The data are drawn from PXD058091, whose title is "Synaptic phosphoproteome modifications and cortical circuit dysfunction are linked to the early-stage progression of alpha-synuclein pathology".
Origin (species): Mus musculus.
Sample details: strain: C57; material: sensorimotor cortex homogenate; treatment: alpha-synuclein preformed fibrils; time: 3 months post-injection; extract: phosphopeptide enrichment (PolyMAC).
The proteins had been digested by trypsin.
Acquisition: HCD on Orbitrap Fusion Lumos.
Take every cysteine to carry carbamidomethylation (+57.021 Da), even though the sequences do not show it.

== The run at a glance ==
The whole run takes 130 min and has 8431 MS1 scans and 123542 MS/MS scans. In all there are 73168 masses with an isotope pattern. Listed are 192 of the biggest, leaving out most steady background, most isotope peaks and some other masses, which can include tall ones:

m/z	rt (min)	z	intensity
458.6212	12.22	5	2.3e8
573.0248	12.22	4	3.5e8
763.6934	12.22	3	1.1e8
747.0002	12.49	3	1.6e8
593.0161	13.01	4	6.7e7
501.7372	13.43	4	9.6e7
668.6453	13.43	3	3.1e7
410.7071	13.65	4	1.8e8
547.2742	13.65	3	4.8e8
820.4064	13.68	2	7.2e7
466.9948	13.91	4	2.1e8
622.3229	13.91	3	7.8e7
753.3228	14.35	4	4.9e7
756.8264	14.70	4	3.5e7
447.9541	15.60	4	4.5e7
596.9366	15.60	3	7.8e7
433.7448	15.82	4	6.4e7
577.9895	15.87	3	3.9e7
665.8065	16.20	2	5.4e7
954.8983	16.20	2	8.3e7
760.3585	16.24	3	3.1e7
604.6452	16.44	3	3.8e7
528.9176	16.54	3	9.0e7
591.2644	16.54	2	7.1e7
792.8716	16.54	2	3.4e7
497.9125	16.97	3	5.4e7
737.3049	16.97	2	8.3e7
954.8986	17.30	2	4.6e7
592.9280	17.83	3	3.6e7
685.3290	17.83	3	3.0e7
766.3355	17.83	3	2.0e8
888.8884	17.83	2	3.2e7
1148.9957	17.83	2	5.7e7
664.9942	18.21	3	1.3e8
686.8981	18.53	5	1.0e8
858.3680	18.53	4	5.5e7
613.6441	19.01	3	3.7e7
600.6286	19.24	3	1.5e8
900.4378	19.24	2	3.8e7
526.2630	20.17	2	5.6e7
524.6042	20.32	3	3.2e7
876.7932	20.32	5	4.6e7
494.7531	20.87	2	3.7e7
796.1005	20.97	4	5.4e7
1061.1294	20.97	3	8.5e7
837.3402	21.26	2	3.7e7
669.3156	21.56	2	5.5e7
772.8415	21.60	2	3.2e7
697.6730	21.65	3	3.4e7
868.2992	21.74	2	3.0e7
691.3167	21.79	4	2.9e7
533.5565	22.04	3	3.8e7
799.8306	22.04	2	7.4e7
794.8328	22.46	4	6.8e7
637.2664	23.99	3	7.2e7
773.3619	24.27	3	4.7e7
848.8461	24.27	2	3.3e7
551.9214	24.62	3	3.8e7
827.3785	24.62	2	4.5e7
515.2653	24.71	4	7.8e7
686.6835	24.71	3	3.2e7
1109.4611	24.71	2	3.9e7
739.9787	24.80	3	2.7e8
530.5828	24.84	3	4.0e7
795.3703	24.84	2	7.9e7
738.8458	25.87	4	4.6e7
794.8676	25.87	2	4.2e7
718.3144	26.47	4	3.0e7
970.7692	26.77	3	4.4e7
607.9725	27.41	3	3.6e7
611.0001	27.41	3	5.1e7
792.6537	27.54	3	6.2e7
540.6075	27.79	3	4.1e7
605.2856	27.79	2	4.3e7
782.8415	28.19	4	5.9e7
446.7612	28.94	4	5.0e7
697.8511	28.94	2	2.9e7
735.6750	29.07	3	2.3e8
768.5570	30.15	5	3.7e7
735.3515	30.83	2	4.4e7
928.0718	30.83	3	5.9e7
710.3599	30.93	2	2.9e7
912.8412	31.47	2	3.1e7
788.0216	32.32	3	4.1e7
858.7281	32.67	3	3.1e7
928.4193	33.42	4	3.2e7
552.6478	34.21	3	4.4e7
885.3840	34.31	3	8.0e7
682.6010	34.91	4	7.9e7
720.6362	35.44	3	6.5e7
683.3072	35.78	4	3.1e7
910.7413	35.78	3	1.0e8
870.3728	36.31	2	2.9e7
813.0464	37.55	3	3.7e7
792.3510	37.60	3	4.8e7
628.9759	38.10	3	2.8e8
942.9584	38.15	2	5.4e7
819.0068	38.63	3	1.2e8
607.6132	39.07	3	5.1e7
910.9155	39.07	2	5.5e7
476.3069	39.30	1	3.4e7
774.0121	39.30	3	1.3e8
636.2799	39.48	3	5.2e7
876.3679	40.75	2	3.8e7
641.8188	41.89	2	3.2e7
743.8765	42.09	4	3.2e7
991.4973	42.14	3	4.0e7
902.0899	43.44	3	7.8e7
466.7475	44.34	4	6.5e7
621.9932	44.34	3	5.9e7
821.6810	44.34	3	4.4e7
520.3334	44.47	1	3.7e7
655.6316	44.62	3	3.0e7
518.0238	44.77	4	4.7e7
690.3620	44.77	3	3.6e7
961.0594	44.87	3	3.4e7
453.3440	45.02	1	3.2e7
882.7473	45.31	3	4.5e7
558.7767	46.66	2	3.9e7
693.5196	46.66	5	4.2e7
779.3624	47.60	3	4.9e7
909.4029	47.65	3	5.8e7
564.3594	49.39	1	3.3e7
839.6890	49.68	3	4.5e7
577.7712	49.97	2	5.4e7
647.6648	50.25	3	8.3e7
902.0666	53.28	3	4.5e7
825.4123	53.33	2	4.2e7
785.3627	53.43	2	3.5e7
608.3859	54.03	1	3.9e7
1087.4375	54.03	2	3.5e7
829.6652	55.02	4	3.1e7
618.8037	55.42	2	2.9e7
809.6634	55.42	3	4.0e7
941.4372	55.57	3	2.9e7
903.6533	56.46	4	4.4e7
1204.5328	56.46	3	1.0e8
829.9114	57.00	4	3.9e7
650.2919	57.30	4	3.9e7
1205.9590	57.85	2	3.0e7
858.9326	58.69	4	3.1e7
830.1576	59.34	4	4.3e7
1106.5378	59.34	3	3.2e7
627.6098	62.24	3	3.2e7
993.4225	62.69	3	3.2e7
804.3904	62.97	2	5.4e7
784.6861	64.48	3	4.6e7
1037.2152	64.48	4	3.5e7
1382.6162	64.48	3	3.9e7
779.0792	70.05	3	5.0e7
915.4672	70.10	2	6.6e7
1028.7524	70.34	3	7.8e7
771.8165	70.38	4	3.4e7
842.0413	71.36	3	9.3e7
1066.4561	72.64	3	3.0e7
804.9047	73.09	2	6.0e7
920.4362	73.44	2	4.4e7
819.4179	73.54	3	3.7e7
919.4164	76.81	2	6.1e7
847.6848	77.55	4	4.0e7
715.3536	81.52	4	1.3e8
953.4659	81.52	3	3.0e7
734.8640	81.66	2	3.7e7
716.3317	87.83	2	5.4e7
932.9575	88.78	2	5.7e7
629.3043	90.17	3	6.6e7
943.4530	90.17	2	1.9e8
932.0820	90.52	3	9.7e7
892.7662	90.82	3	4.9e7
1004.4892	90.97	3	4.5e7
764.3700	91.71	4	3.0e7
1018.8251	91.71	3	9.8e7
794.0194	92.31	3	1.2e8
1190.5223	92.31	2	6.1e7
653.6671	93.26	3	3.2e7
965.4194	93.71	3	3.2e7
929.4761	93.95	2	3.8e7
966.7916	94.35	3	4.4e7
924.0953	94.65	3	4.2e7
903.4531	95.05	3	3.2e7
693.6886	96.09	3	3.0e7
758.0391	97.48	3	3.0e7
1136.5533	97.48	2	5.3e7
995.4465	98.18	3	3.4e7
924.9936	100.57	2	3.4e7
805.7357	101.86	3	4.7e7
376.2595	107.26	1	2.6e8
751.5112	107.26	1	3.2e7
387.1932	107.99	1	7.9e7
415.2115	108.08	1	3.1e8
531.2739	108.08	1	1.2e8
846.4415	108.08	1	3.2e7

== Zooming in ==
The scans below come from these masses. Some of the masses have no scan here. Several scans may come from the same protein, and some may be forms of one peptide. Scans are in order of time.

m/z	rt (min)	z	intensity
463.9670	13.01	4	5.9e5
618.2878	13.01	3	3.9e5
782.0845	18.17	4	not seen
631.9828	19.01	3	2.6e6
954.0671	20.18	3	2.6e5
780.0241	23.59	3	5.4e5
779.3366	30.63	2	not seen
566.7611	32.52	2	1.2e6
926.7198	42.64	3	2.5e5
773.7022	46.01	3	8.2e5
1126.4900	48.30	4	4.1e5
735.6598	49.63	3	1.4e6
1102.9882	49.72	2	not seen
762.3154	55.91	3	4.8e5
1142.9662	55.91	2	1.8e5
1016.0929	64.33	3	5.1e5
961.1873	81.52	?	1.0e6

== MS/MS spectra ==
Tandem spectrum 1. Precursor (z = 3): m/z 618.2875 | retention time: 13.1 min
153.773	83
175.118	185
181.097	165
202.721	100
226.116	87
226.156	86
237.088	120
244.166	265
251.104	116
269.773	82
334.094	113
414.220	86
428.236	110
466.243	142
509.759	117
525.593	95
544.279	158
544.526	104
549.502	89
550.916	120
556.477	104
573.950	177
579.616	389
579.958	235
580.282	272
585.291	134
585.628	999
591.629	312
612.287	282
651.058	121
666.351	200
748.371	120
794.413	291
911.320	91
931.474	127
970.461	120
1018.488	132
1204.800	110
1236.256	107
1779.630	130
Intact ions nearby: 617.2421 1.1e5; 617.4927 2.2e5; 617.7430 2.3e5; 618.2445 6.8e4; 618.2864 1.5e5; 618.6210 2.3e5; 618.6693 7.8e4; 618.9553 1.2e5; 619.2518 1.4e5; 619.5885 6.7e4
Proposed peptides:
* RSSLS[+79.9663]SHSHQSQIYR, very low, 30%
* RS[+79.9663]SLSSHSHQSQIYR, very low, 20%
* RSSLSS[+79.9663]HSHQSQIYR, very low, 20%
* RSS[+79.9663]LSSHSHQSQIYR, very low, 20%
Source protein: Protein transport protein Sec16A (Sec16a, E9QAT4)
Labelled peaks (best match): y1 (175.118), y5 (666.351), y6 (794.413), y7 (931.474), y7^2 (466.243), y8 (1018.488), y8^2 (509.759), precursor-H3PO4^3 (585.628), precursor-H2O^3 (612.287)

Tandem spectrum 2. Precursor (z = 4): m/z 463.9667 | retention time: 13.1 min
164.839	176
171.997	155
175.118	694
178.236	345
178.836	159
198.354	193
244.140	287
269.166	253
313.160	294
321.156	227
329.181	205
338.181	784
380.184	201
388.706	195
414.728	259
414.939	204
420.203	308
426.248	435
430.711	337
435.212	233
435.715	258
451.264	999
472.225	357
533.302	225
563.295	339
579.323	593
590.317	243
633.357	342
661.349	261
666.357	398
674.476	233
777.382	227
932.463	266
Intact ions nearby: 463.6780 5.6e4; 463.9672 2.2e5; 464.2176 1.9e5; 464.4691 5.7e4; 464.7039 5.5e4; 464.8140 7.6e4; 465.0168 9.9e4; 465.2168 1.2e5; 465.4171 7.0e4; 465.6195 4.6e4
Proposed peptides:
* RSS[+79.9663]LSSHSHQSQIYR, low, 60%
* RS[+79.9663]SLSSHSHQSQIYR, very low, 15%
* RSSLSSHS[+79.9663]HQSQIYR, very low, 10%
* RSSLSS[+79.9663]HSHQSQIYR, very low, 10%
Source protein: Protein transport protein Sec16A (Sec16a, E9QAT4)
Labelled peaks (best match): y1 (175.118), y2 (338.181), y3 (451.264), y4 (579.323), y5 (666.357), b2 (244.140), y2-NH3 (321.156), y6-NH3 (777.382), y6-H2O^2 (388.706), b3-H3PO4 (313.160), b4-H3PO4 (426.248), internal SQI (329.181)

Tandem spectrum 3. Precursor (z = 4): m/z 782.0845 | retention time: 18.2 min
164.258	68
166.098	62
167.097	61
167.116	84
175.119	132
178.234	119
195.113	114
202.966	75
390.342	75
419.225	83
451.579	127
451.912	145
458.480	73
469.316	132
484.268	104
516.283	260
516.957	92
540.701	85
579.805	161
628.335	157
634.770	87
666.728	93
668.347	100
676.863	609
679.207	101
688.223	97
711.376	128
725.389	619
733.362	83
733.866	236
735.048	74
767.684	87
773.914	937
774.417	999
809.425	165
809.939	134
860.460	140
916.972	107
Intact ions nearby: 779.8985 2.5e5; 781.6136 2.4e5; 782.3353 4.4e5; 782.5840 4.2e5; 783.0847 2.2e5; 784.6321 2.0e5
Proposed peptides:
* QRS[+79.9663]HS[+79.9663]GTS[+79.9663]PDNTAPPPPPPRPQPSHSR, very low, 30%
* QRS[+79.9663]HSGT[+79.9663]S[+79.9663]PDNTAPPPPPPRPQPSHSR, very low, 20%
* QRSHS[+79.9663]GT[+79.9663]S[+79.9663]PDNTAPPPPPPRPQPSHSR, very low, 15%
* QRS[+79.9663]HSGTS[+79.9663]PDNT[+79.9663]APPPPPPRPQPSHSR, very low, 5%
Source protein: RalBP1-associated Eps domain-containing protein 1 (Reps1, O54916), if the peptide is right
Labelled peaks (best match): y1 (175.119), y10^2 (579.805), y11^2 (628.335), y11^3 (419.225), y12^2 (676.863), y12^3 (451.579), y13^2 (725.389), y14^2 (773.914), y14^3 (516.283), y15^2 (809.425), y17^2 (916.972), y12-NH3^2 (668.347), internal PP-CO (167.116), internal PP (195.113), y12^3 isotope (451.912), y14^2 isotope (774.417)

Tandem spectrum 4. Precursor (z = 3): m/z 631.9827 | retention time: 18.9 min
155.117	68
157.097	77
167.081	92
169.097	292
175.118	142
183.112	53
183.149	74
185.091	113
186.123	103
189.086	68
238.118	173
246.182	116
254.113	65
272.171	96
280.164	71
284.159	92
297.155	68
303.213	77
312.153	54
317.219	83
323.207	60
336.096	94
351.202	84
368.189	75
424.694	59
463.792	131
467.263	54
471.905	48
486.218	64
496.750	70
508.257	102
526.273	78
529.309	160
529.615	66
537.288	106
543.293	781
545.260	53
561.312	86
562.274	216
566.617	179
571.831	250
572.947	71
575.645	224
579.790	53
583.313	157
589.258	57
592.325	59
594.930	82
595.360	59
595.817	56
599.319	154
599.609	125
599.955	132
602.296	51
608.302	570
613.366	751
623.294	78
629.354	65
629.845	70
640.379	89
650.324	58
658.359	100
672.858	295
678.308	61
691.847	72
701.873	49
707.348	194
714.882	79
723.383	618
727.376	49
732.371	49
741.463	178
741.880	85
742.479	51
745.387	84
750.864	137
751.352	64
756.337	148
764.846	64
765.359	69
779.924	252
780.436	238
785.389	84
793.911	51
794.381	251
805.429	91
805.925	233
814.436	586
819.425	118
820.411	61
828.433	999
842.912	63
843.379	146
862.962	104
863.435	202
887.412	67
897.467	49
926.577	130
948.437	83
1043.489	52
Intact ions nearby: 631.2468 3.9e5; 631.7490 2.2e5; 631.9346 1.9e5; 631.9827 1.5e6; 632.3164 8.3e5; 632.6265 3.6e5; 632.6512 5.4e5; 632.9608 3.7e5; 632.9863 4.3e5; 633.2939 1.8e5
Proposed peptides:
* APS[+79.9663]LTSDSEGKKPAQAVK, very high, 99%
Source protein: Protein transport protein Sec16A (Sec16a, E9QAT4)
Labelled peaks: y2 (246.182), y3 (317.219), y6 (613.366), y7 (741.463), y9 (926.577), y9^2 (463.792), y11^2 (571.831), y13^2 (672.858), y14^2 (723.383), y15^2 (779.924), y16^2 (863.435), y17^3 (608.302), b2 (169.097), b3 (336.096), y16-H3PO4^2 (814.436), y17-H3PO4^2 (862.962), b3-H3PO4 (238.118), b4-H3PO4 (351.202), precursor-H3PO4^3 (599.319), internal PAQ (297.155), internal PAQAV (467.263)

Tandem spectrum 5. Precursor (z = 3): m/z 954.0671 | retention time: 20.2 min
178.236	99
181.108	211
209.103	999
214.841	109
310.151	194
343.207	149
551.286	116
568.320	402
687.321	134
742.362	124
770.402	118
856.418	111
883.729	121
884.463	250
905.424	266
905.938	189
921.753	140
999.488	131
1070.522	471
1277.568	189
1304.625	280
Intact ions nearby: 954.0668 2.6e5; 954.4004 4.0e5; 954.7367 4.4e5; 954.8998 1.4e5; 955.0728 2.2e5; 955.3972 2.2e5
Proposed peptides:
* AHTESCSCSLQQS[+79.9663]PHADNTTPGAPAR, low, 60%
* AHTESCSCS[+79.9663]LQQSPHADNTTPGAPAR, very low, 10%
* AHTESCS[+79.9663]CSLQQSPHADNTTPGAPAR, very low, 10%
* AHTES[+79.9663]CSCSLQQSPHADNTTPGAPAR, very low, 10%
Source protein: cGMP-specific 3',5'-cyclic phosphodiesterase (Pde5a, Q8CG03)
Labelled peaks (best match): y3 (343.207), y6 (568.320), y8 (770.402), y9 (884.463), y10 (999.488), y11 (1070.522), y13 (1304.625), b2 (209.103), b3 (310.151), y6-NH3 (551.286), y14-H3PO4^2 (687.321), y24-H3PO4^2 (1277.568), a2 (181.108)

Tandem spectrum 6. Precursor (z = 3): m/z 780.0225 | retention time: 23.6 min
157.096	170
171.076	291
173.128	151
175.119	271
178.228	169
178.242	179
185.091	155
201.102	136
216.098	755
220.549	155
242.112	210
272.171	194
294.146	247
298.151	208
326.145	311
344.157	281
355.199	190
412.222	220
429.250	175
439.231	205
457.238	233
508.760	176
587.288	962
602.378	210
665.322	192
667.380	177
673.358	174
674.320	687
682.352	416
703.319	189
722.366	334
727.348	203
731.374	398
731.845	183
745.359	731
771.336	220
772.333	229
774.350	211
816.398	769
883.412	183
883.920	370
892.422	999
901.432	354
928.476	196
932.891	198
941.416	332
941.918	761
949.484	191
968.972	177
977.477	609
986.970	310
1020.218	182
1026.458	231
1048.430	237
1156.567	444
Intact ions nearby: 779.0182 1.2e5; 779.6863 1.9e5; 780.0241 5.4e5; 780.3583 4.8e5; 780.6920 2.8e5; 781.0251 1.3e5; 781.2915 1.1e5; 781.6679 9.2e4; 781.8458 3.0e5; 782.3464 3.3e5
Proposed peptides:
* SGAAGLGGGGSRSS[+79.9663]PGSVAASPSGGGGR, moderate, 70%
* SGAAGLGGGGS[+79.9663]RSSPGSVAASPSGGGGR, very low, 10%
* SGAAGLGGGGSRS[+79.9663]SPGSVAASPSGGGGR, very low, 5%
Source protein: Oxysterol-binding protein-related protein 10 (Osbpl10, S4R1M9)
Labelled peaks (best match): y1 (175.119), y7 (587.288), y7^2 (294.146), y8 (674.320), y9 (745.359), y10 (816.398), y14 (1156.567), y22^2 (941.416), y24^2 (1026.458), b3 (216.098), b5 (344.157), b6 (457.238), y9-H2O (727.348), y22-H3PO4^2 (892.422), y22-NH3^2 (932.891), y24-H3PO4^2 (977.477), b5-H2O (326.145), b6-H2O (439.231), precursor-NH3^3 (774.350), internal SP-CO (157.096), internal SP (185.091), internal PGS (242.112)

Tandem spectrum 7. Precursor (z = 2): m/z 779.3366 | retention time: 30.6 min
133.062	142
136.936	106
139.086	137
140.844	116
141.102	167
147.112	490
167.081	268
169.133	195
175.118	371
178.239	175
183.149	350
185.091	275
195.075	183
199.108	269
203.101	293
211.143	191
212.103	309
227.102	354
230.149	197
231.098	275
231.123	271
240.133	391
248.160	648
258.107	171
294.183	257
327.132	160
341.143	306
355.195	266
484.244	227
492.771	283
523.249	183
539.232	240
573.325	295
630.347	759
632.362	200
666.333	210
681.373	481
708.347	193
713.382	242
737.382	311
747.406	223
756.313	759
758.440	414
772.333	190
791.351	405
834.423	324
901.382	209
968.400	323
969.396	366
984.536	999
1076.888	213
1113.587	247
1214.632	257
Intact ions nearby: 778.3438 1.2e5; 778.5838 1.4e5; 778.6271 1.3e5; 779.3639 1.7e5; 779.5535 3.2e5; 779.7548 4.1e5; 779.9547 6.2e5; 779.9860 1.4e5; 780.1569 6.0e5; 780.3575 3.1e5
Proposed peptides: none found

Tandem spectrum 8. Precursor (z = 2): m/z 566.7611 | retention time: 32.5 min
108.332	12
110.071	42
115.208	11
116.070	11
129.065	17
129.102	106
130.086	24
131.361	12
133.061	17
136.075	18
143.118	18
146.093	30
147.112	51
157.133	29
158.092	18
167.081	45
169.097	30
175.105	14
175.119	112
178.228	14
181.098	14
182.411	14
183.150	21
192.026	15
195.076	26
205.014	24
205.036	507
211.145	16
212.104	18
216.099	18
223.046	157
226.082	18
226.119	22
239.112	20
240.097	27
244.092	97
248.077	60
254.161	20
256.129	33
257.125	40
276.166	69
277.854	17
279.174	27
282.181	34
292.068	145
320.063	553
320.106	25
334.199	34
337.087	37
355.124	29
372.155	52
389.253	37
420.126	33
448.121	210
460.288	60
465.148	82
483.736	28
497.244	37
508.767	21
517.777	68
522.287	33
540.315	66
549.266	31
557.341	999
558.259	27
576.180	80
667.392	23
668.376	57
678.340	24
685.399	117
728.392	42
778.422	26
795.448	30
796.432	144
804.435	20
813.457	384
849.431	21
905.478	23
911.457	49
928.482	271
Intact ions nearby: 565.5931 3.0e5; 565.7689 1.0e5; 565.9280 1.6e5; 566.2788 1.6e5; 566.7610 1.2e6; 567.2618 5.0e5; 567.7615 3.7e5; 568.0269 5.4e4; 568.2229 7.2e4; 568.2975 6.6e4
Proposed peptides:
* SDEDEPAKNK, very low, 30%
Source protein: 40S small subunit processome assembly factor 1 (Fsaf1, Q8CIL4), if the peptide is right
Labelled peaks: y1 (147.112), y3 (389.253), y4 (460.288), y5 (557.341), y5^2 (279.174), b5 (576.180), y1-H2O (129.102), y1-NH3 (130.086), y5-NH3 (540.315), y6-H2O (668.376)

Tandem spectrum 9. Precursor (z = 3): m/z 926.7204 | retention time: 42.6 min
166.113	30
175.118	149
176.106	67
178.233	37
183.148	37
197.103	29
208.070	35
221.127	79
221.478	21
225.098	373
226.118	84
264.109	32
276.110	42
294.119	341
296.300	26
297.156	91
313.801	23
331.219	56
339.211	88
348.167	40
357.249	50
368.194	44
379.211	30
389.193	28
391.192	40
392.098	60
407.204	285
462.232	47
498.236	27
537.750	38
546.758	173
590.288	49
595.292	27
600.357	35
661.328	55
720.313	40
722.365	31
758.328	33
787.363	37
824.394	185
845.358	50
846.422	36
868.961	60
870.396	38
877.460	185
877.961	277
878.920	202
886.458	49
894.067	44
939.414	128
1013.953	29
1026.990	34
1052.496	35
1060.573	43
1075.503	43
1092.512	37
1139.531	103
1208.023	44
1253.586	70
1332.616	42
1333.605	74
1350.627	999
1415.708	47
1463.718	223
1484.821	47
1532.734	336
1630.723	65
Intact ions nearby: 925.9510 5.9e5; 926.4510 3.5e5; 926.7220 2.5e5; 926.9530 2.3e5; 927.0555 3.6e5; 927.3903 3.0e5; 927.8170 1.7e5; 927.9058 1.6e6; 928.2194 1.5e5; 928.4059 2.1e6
Proposed peptides:
* FTGS[+79.9663]FDDDAEIHRDPYGEEADRR, very low, 30%
* FT[+79.9663]GSFDDDAEIHRDPYGEEADRR, very low, 25%
Source protein: Protein transport protein Sec16A (Sec16a, E9QAT4), if the peptide is right
Labelled peaks (best match): y1 (175.118), y2 (331.219), y2^2 (166.113), y8^2 (498.236), y9 (1092.512), y9^2 (546.758), y6-NH3 (758.328), y9-H2O^2 (537.750), y17-NH3^2 (1013.953), a2 (221.127), precursor-H3PO4^3 (894.067)

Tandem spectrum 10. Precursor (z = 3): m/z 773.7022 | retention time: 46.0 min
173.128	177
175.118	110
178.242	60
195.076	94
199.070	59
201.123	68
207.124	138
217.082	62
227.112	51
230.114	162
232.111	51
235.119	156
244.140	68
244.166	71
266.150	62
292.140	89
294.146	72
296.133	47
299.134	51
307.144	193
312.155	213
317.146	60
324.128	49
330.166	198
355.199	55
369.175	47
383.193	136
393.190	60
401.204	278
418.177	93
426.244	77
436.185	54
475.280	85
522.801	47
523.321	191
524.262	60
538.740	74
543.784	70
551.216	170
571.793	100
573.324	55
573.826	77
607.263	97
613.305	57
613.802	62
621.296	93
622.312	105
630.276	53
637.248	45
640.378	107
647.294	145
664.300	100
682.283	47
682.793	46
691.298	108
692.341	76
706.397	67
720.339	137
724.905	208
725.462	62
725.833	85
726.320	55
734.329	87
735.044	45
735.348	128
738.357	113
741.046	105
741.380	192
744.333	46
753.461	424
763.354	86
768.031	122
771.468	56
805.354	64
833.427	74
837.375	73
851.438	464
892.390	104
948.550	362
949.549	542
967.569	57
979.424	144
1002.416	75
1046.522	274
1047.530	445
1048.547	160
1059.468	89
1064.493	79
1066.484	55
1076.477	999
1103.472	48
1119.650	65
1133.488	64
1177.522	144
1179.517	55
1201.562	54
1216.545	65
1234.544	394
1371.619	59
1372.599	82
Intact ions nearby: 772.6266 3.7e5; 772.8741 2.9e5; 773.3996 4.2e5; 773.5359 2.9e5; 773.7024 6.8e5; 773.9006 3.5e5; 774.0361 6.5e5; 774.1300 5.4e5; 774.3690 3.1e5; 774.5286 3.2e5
Proposed peptides:
* SRS[+79.9663]LTLLPHGTPSSASPCSQR, high, 85%
* S[+79.9663]RSLTLLPHGTPSSASPCSQR, very low, 5%
Source protein: Oxysterol-binding protein-related protein 10 (Osbpl10, S4R1M9)
Labelled peaks (best match): y1 (175.118), y5 (647.294), y6 (734.329), y7 (805.354), y8 (892.390), y9 (979.424), y10 (1076.477), y10^2 (538.740), y11 (1177.522), y12 (1234.544), y13 (1371.619), b2 (244.140), b6 (738.357), b7 (851.438), b10^2 (571.793), b11^2 (622.312), y5-NH3 (630.276), y10-NH3 (1059.468), y12-H2O (1216.545), y14-H2O^2 (725.833), y14-NH3^2 (726.320), b2-NH3 (227.112), b4-H3PO4 (426.244), b5-H2O (607.263), b6-H3PO4 (640.378), b6-H2O (720.339), b7-H3PO4 (753.461), b7-H2O (833.427), b10-H3PO4^2 (522.801), b11-H3PO4^2 (573.324), b11-H2O^2 (613.305), b11-NH3^2 (613.802), b20-NH3^2 (1064.493), precursor-H3PO4^3 (741.046), precursor-NH3^3 (768.031), internal PH-CO (207.124), internal PH (235.119), internal PHG (292.140), internal HGT (296.133), internal PHGT (393.190), b11-H3PO4^2 isotope (573.826), precursor-H3PO4^3 isotope (741.380)

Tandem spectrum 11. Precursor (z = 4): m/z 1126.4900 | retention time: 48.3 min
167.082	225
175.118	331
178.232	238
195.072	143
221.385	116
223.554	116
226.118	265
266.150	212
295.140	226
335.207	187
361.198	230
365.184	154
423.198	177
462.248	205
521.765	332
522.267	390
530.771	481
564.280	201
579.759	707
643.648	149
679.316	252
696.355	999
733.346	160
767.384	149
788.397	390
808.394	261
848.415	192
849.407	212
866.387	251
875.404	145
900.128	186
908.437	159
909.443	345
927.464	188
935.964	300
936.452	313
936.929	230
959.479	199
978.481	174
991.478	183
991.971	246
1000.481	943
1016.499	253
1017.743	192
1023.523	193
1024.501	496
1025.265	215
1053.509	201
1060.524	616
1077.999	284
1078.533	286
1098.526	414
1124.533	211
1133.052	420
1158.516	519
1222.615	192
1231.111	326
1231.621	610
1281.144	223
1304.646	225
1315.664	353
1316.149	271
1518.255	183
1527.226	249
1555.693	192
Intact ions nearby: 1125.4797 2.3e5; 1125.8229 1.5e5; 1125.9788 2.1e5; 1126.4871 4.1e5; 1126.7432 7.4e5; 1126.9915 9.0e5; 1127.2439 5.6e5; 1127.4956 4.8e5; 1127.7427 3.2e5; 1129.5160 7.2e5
Proposed peptides:
* KGPGSHDAVQPRPSAEQQEPVS[+79.9663]PVVS[+79.9663]PQQS[+79.9663]PPTS[+79.9663]PHTWR, moderate, 80%
* KGPGSHDAVQPRPSAEQQEPVS[+79.9663]PVVS[+79.9663]PQQS[+79.9663]PPT[+79.9663]SPHTWR, very low, 10%
Source protein: RalBP1-associated Eps domain-containing protein 1 (Reps1, O54916)
Labelled peaks (best match): y1 (175.118), y2 (361.198), y3 (462.248), y5 (696.355), y9 (1158.516), y9^2 (579.759), b6 (564.280), b7 (679.316), b9 (849.407), b18^2 (935.964), b19^2 (1000.481), b21^2 (1098.526), y9-H3PO4 (1060.524), y9-H3PO4^2 (530.771), b3-NH3 (266.150), b10-H2O (959.479), b18-NH3^2 (927.464), b19-H2O^2 (991.478), b19-NH3^2 (991.971), b22-H3PO4^2 (1133.052), b24-H3PO4^2 (1231.111), internal QP (226.118), internal HDAV (423.198), b24-H3PO4^2 isotope (1231.621)

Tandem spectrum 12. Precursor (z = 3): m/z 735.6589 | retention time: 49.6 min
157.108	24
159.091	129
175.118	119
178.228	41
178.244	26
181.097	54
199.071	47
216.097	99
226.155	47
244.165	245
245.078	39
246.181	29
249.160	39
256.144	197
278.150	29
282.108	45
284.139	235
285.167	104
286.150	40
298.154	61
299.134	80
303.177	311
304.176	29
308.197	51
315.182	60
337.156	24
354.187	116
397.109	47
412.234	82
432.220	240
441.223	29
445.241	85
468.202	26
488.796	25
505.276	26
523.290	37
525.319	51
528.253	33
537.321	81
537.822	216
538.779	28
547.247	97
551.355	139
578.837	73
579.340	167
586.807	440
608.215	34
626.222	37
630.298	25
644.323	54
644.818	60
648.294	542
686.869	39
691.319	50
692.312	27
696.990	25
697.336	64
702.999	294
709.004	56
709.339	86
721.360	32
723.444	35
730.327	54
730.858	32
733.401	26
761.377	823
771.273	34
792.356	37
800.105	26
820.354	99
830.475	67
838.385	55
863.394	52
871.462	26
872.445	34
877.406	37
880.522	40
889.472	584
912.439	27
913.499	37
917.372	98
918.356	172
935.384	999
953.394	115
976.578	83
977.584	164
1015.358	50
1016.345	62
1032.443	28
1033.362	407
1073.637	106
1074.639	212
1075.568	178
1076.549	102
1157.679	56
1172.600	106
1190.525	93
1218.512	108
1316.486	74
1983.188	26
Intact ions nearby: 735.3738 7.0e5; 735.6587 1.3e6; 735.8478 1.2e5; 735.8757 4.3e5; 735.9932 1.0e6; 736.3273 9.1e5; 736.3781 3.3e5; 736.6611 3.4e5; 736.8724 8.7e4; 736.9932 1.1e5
Proposed peptides:
* RQS[+79.9663]SSYEDPWKITDEQR, high, 95%
Source protein: RalBP1-associated Eps domain-containing protein 1 (Reps1, O54916)
Labelled peaks: y1 (175.118), y2 (303.177), y3 (432.220), y4 (547.247), y5 (648.294), y6 (761.377), y7 (889.472), y7^2 (445.241), y9 (1172.600), y9^2 (586.807), y10^2 (644.323), y14^2 (877.406), b2 (285.167), b8 (1033.362), b10 (1316.486), y1-H2O (157.108), y2-NH3 (286.150), y7-H2O (871.462), y7-NH3 (872.445), b3-H3PO4 (354.187), b4-H3PO4 (441.223), b5-H3PO4 (528.253), b5-H2O (608.215), b6-H3PO4 (691.319), b7-H3PO4 (820.354), b8-H3PO4 (935.384), b8-H2O (1015.358), b8-NH3 (1016.345), b9-H3PO4 (1032.443), b10-H3PO4 (1218.512), b14-H3PO4^2 (838.385), precursor-H3PO4^3 (702.999), internal ED (245.078), internal PW-CO (256.144), internal PW (284.139), internal WK (315.182), internal PWK (412.234), internal PWKI (525.319), immonium W (159.091)

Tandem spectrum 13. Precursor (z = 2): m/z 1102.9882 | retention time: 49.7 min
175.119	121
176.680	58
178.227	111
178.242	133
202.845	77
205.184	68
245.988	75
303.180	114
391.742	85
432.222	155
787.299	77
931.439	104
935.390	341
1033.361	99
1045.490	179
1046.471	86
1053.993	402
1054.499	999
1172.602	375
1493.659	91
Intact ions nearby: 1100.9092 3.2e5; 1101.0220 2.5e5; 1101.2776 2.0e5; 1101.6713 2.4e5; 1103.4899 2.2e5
Proposed peptides:
* RQSS[+79.9663]SYEDPWKITDEQR, very low, 30%
* RQSSS[+79.9663]YEDPWKITDEQR, very low, 30%
* RQS[+79.9663]SSYEDPWKITDEQR, very low, 30%
Source protein: RalBP1-associated Eps domain-containing protein 1 (Reps1, O54916)
Labelled peaks (best match): y1 (175.119), y2 (303.180), y3 (432.222), y9 (1172.602), b8 (1033.361), b8-H3PO4 (935.390), precursor-H3PO4^2 (1053.993), precursor-H3PO4^2 isotope (1054.499)

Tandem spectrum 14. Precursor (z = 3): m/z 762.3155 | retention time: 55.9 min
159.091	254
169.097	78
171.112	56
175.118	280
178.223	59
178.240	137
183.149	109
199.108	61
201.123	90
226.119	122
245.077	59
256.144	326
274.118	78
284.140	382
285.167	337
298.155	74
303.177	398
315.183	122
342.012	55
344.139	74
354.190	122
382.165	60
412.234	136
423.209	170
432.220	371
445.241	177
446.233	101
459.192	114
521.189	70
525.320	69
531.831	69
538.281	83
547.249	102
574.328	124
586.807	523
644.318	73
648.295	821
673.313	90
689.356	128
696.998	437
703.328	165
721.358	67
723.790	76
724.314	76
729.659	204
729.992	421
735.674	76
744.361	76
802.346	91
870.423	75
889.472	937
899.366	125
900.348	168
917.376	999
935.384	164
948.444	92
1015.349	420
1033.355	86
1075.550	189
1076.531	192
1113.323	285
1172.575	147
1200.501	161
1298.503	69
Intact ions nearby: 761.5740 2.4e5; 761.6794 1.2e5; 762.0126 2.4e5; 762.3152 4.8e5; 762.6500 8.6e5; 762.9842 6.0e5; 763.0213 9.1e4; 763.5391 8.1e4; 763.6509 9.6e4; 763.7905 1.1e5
Proposed peptides:
* RQS[+79.9663]S[+79.9663]SYEDPWKITDEQR, low, 45%
* RQS[+79.9663]SSY[+79.9663]EDPWKITDEQR, very low, 25%
* RQS[+79.9663]SS[+79.9663]YEDPWKITDEQR, very low, 10%
* RQSS[+79.9663]SY[+79.9663]EDPWKITDEQR, very low, 5%
Source protein: RalBP1-associated Eps domain-containing protein 1 (Reps1, O54916)
Labelled peaks (best match): y1 (175.118), y2 (303.177), y3 (432.220), y4 (547.249), y5 (648.295), y7 (889.472), y7^2 (445.241), y8 (1075.550), y8^2 (538.281), y9^2 (586.807), y10^2 (644.318), y14^2 (917.376), b2 (285.167), b8 (1113.323), y6-NH3 (744.361), b3-H3PO4 (354.190), b4-H3PO4 (521.189), b8-H3PO4 (1015.349), precursor-H3PO4^3 (729.659), internal ED (245.077), internal PW-CO (256.144), internal PW (284.140), internal WK (315.183), internal PWK (412.234), internal PWKI (525.320), immonium W (159.091), precursor-H3PO4^3 isotope (729.992)

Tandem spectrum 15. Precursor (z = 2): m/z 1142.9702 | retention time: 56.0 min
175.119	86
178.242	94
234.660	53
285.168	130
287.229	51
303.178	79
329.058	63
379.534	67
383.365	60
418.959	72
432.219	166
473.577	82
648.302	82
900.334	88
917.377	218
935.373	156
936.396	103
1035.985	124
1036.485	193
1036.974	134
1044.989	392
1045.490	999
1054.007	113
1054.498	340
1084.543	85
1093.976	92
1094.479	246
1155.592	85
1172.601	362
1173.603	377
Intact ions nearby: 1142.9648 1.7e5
Proposed peptides:
* RQS[+79.9663]S[+79.9663]SYEDPWKITDEQR, very low, 25%
* RQS[+79.9663]SS[+79.9663]YEDPWKITDEQR, very low, 20%
* RQSS[+79.9663]S[+79.9663]YEDPWKITDEQR, very low, 20%
* RQS[+79.9663]SSY[+79.9663]EDPWKITDEQR, very low, 15%
Source protein: RalBP1-associated Eps domain-containing protein 1 (Reps1, O54916), if the peptide is right
Labelled peaks (best match): y1 (175.119), y2 (303.178), y3 (432.219), y5 (648.302), y9 (1172.601), y14^2 (917.377), b2 (285.168), y9-NH3 (1155.592), b7-H3PO4 (900.334), precursor-H3PO4^2 (1093.976), y9 isotope (1173.603)

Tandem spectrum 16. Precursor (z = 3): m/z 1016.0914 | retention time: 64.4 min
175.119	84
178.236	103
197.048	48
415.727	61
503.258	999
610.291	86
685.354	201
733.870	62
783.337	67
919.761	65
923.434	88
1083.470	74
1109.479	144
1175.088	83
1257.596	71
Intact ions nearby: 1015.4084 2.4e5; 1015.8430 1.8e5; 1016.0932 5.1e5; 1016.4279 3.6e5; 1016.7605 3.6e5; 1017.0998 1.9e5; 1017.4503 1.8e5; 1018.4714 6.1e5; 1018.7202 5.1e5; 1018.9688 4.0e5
Proposed peptides:
* GS[+79.9663]PVRHS[+79.9663]PPELSQEEFGESFADPGSSR, low, 55%
Source protein: Protein transport protein Sec16A (Sec16a, E9QAT4), if the peptide is right
Labelled peaks: y1 (175.119), y5 (503.258), y9 (923.434), y11 (1109.479), y20^2 (1083.470), b7-H3PO4 (783.337), b11-H3PO4^2 (610.291)

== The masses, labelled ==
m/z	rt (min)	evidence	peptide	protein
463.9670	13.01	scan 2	RSS[+79.9663]LSSHSHQSQIYR (site uncertain)	Sec16a
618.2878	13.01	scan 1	RSSLS[+79.9663]SHSHQSQIYR (site uncertain)	Sec16a
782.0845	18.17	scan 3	QRS[+79.9663]HS[+79.9663]GTS[+79.9663]PDNTAPPPPPPRPQPSHSR (only a guess)	Reps1, if the peptide is right
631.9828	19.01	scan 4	APS[+79.9663]LTSDSEGKKPAQAVK	Sec16a
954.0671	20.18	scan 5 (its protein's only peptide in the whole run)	AHTESCSCSLQQS[+79.9663]PHADNTTPGAPAR (site uncertain)	Pde5a (rests on one peptide)
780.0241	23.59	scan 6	SGAAGLGGGGSRSS[+79.9663]PGSVAASPSGGGGR (site uncertain)	Osbpl10
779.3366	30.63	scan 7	not assigned	-
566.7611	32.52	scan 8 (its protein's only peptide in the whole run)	SDEDEPAKNK (only a guess)	Fsaf1, if the peptide is right (rests on one peptide)
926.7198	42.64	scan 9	FTGS[+79.9663]FDDDAEIHRDPYGEEADRR (only a guess)	Sec16a, if the peptide is right
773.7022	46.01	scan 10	SRS[+79.9663]LTLLPHGTPSSASPCSQR (site uncertain)	Osbpl10
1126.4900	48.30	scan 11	KGPGSHDAVQPRPSAEQQEPVS[+79.9663]PVVS[+79.9663]PQQS[+79.9663]PPTS[+79.9663]PHTWR (site uncertain)	Reps1
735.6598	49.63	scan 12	RQS[+79.9663]SSYEDPWKITDEQR	Reps1
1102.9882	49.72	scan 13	RQSS[+79.9663]SYEDPWKITDEQR (site uncertain)	Reps1
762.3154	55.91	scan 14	RQS[+79.9663]S[+79.9663]SYEDPWKITDEQR (site uncertain)	Reps1
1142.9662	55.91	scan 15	RQS[+79.9663]S[+79.9663]SYEDPWKITDEQR (only a guess)	Reps1, if the peptide is right
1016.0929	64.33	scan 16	GS[+79.9663]PVRHS[+79.9663]PPELSQEEFGESFADPGSSR (uncertain)	Sec16a, if the peptide is right
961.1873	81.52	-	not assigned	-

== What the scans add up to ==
- Scans 1, 2 and 4: 2 peptides of Protein transport protein Sec16A (Sec16a, E9QAT4). These scans cover residues 1382-1396 and 2099-2116 of its 2357 residues. Scans 9 and 16 may belong here too.
- Scans 6 and 10: 2 peptides of Oxysterol-binding protein-related protein 10 (Osbpl10, S4R1M9). These scans cover residues 46-73 and 188-208 of its 766 residues.
- Scans 11, 12, 13 and 14: 2 peptides of RalBP1-associated Eps domain-containing protein 1 (Reps1, O54916). These scans cover residues 141-179 and 270-286 of its 795 residues. Scans 3 and 15 may belong here too.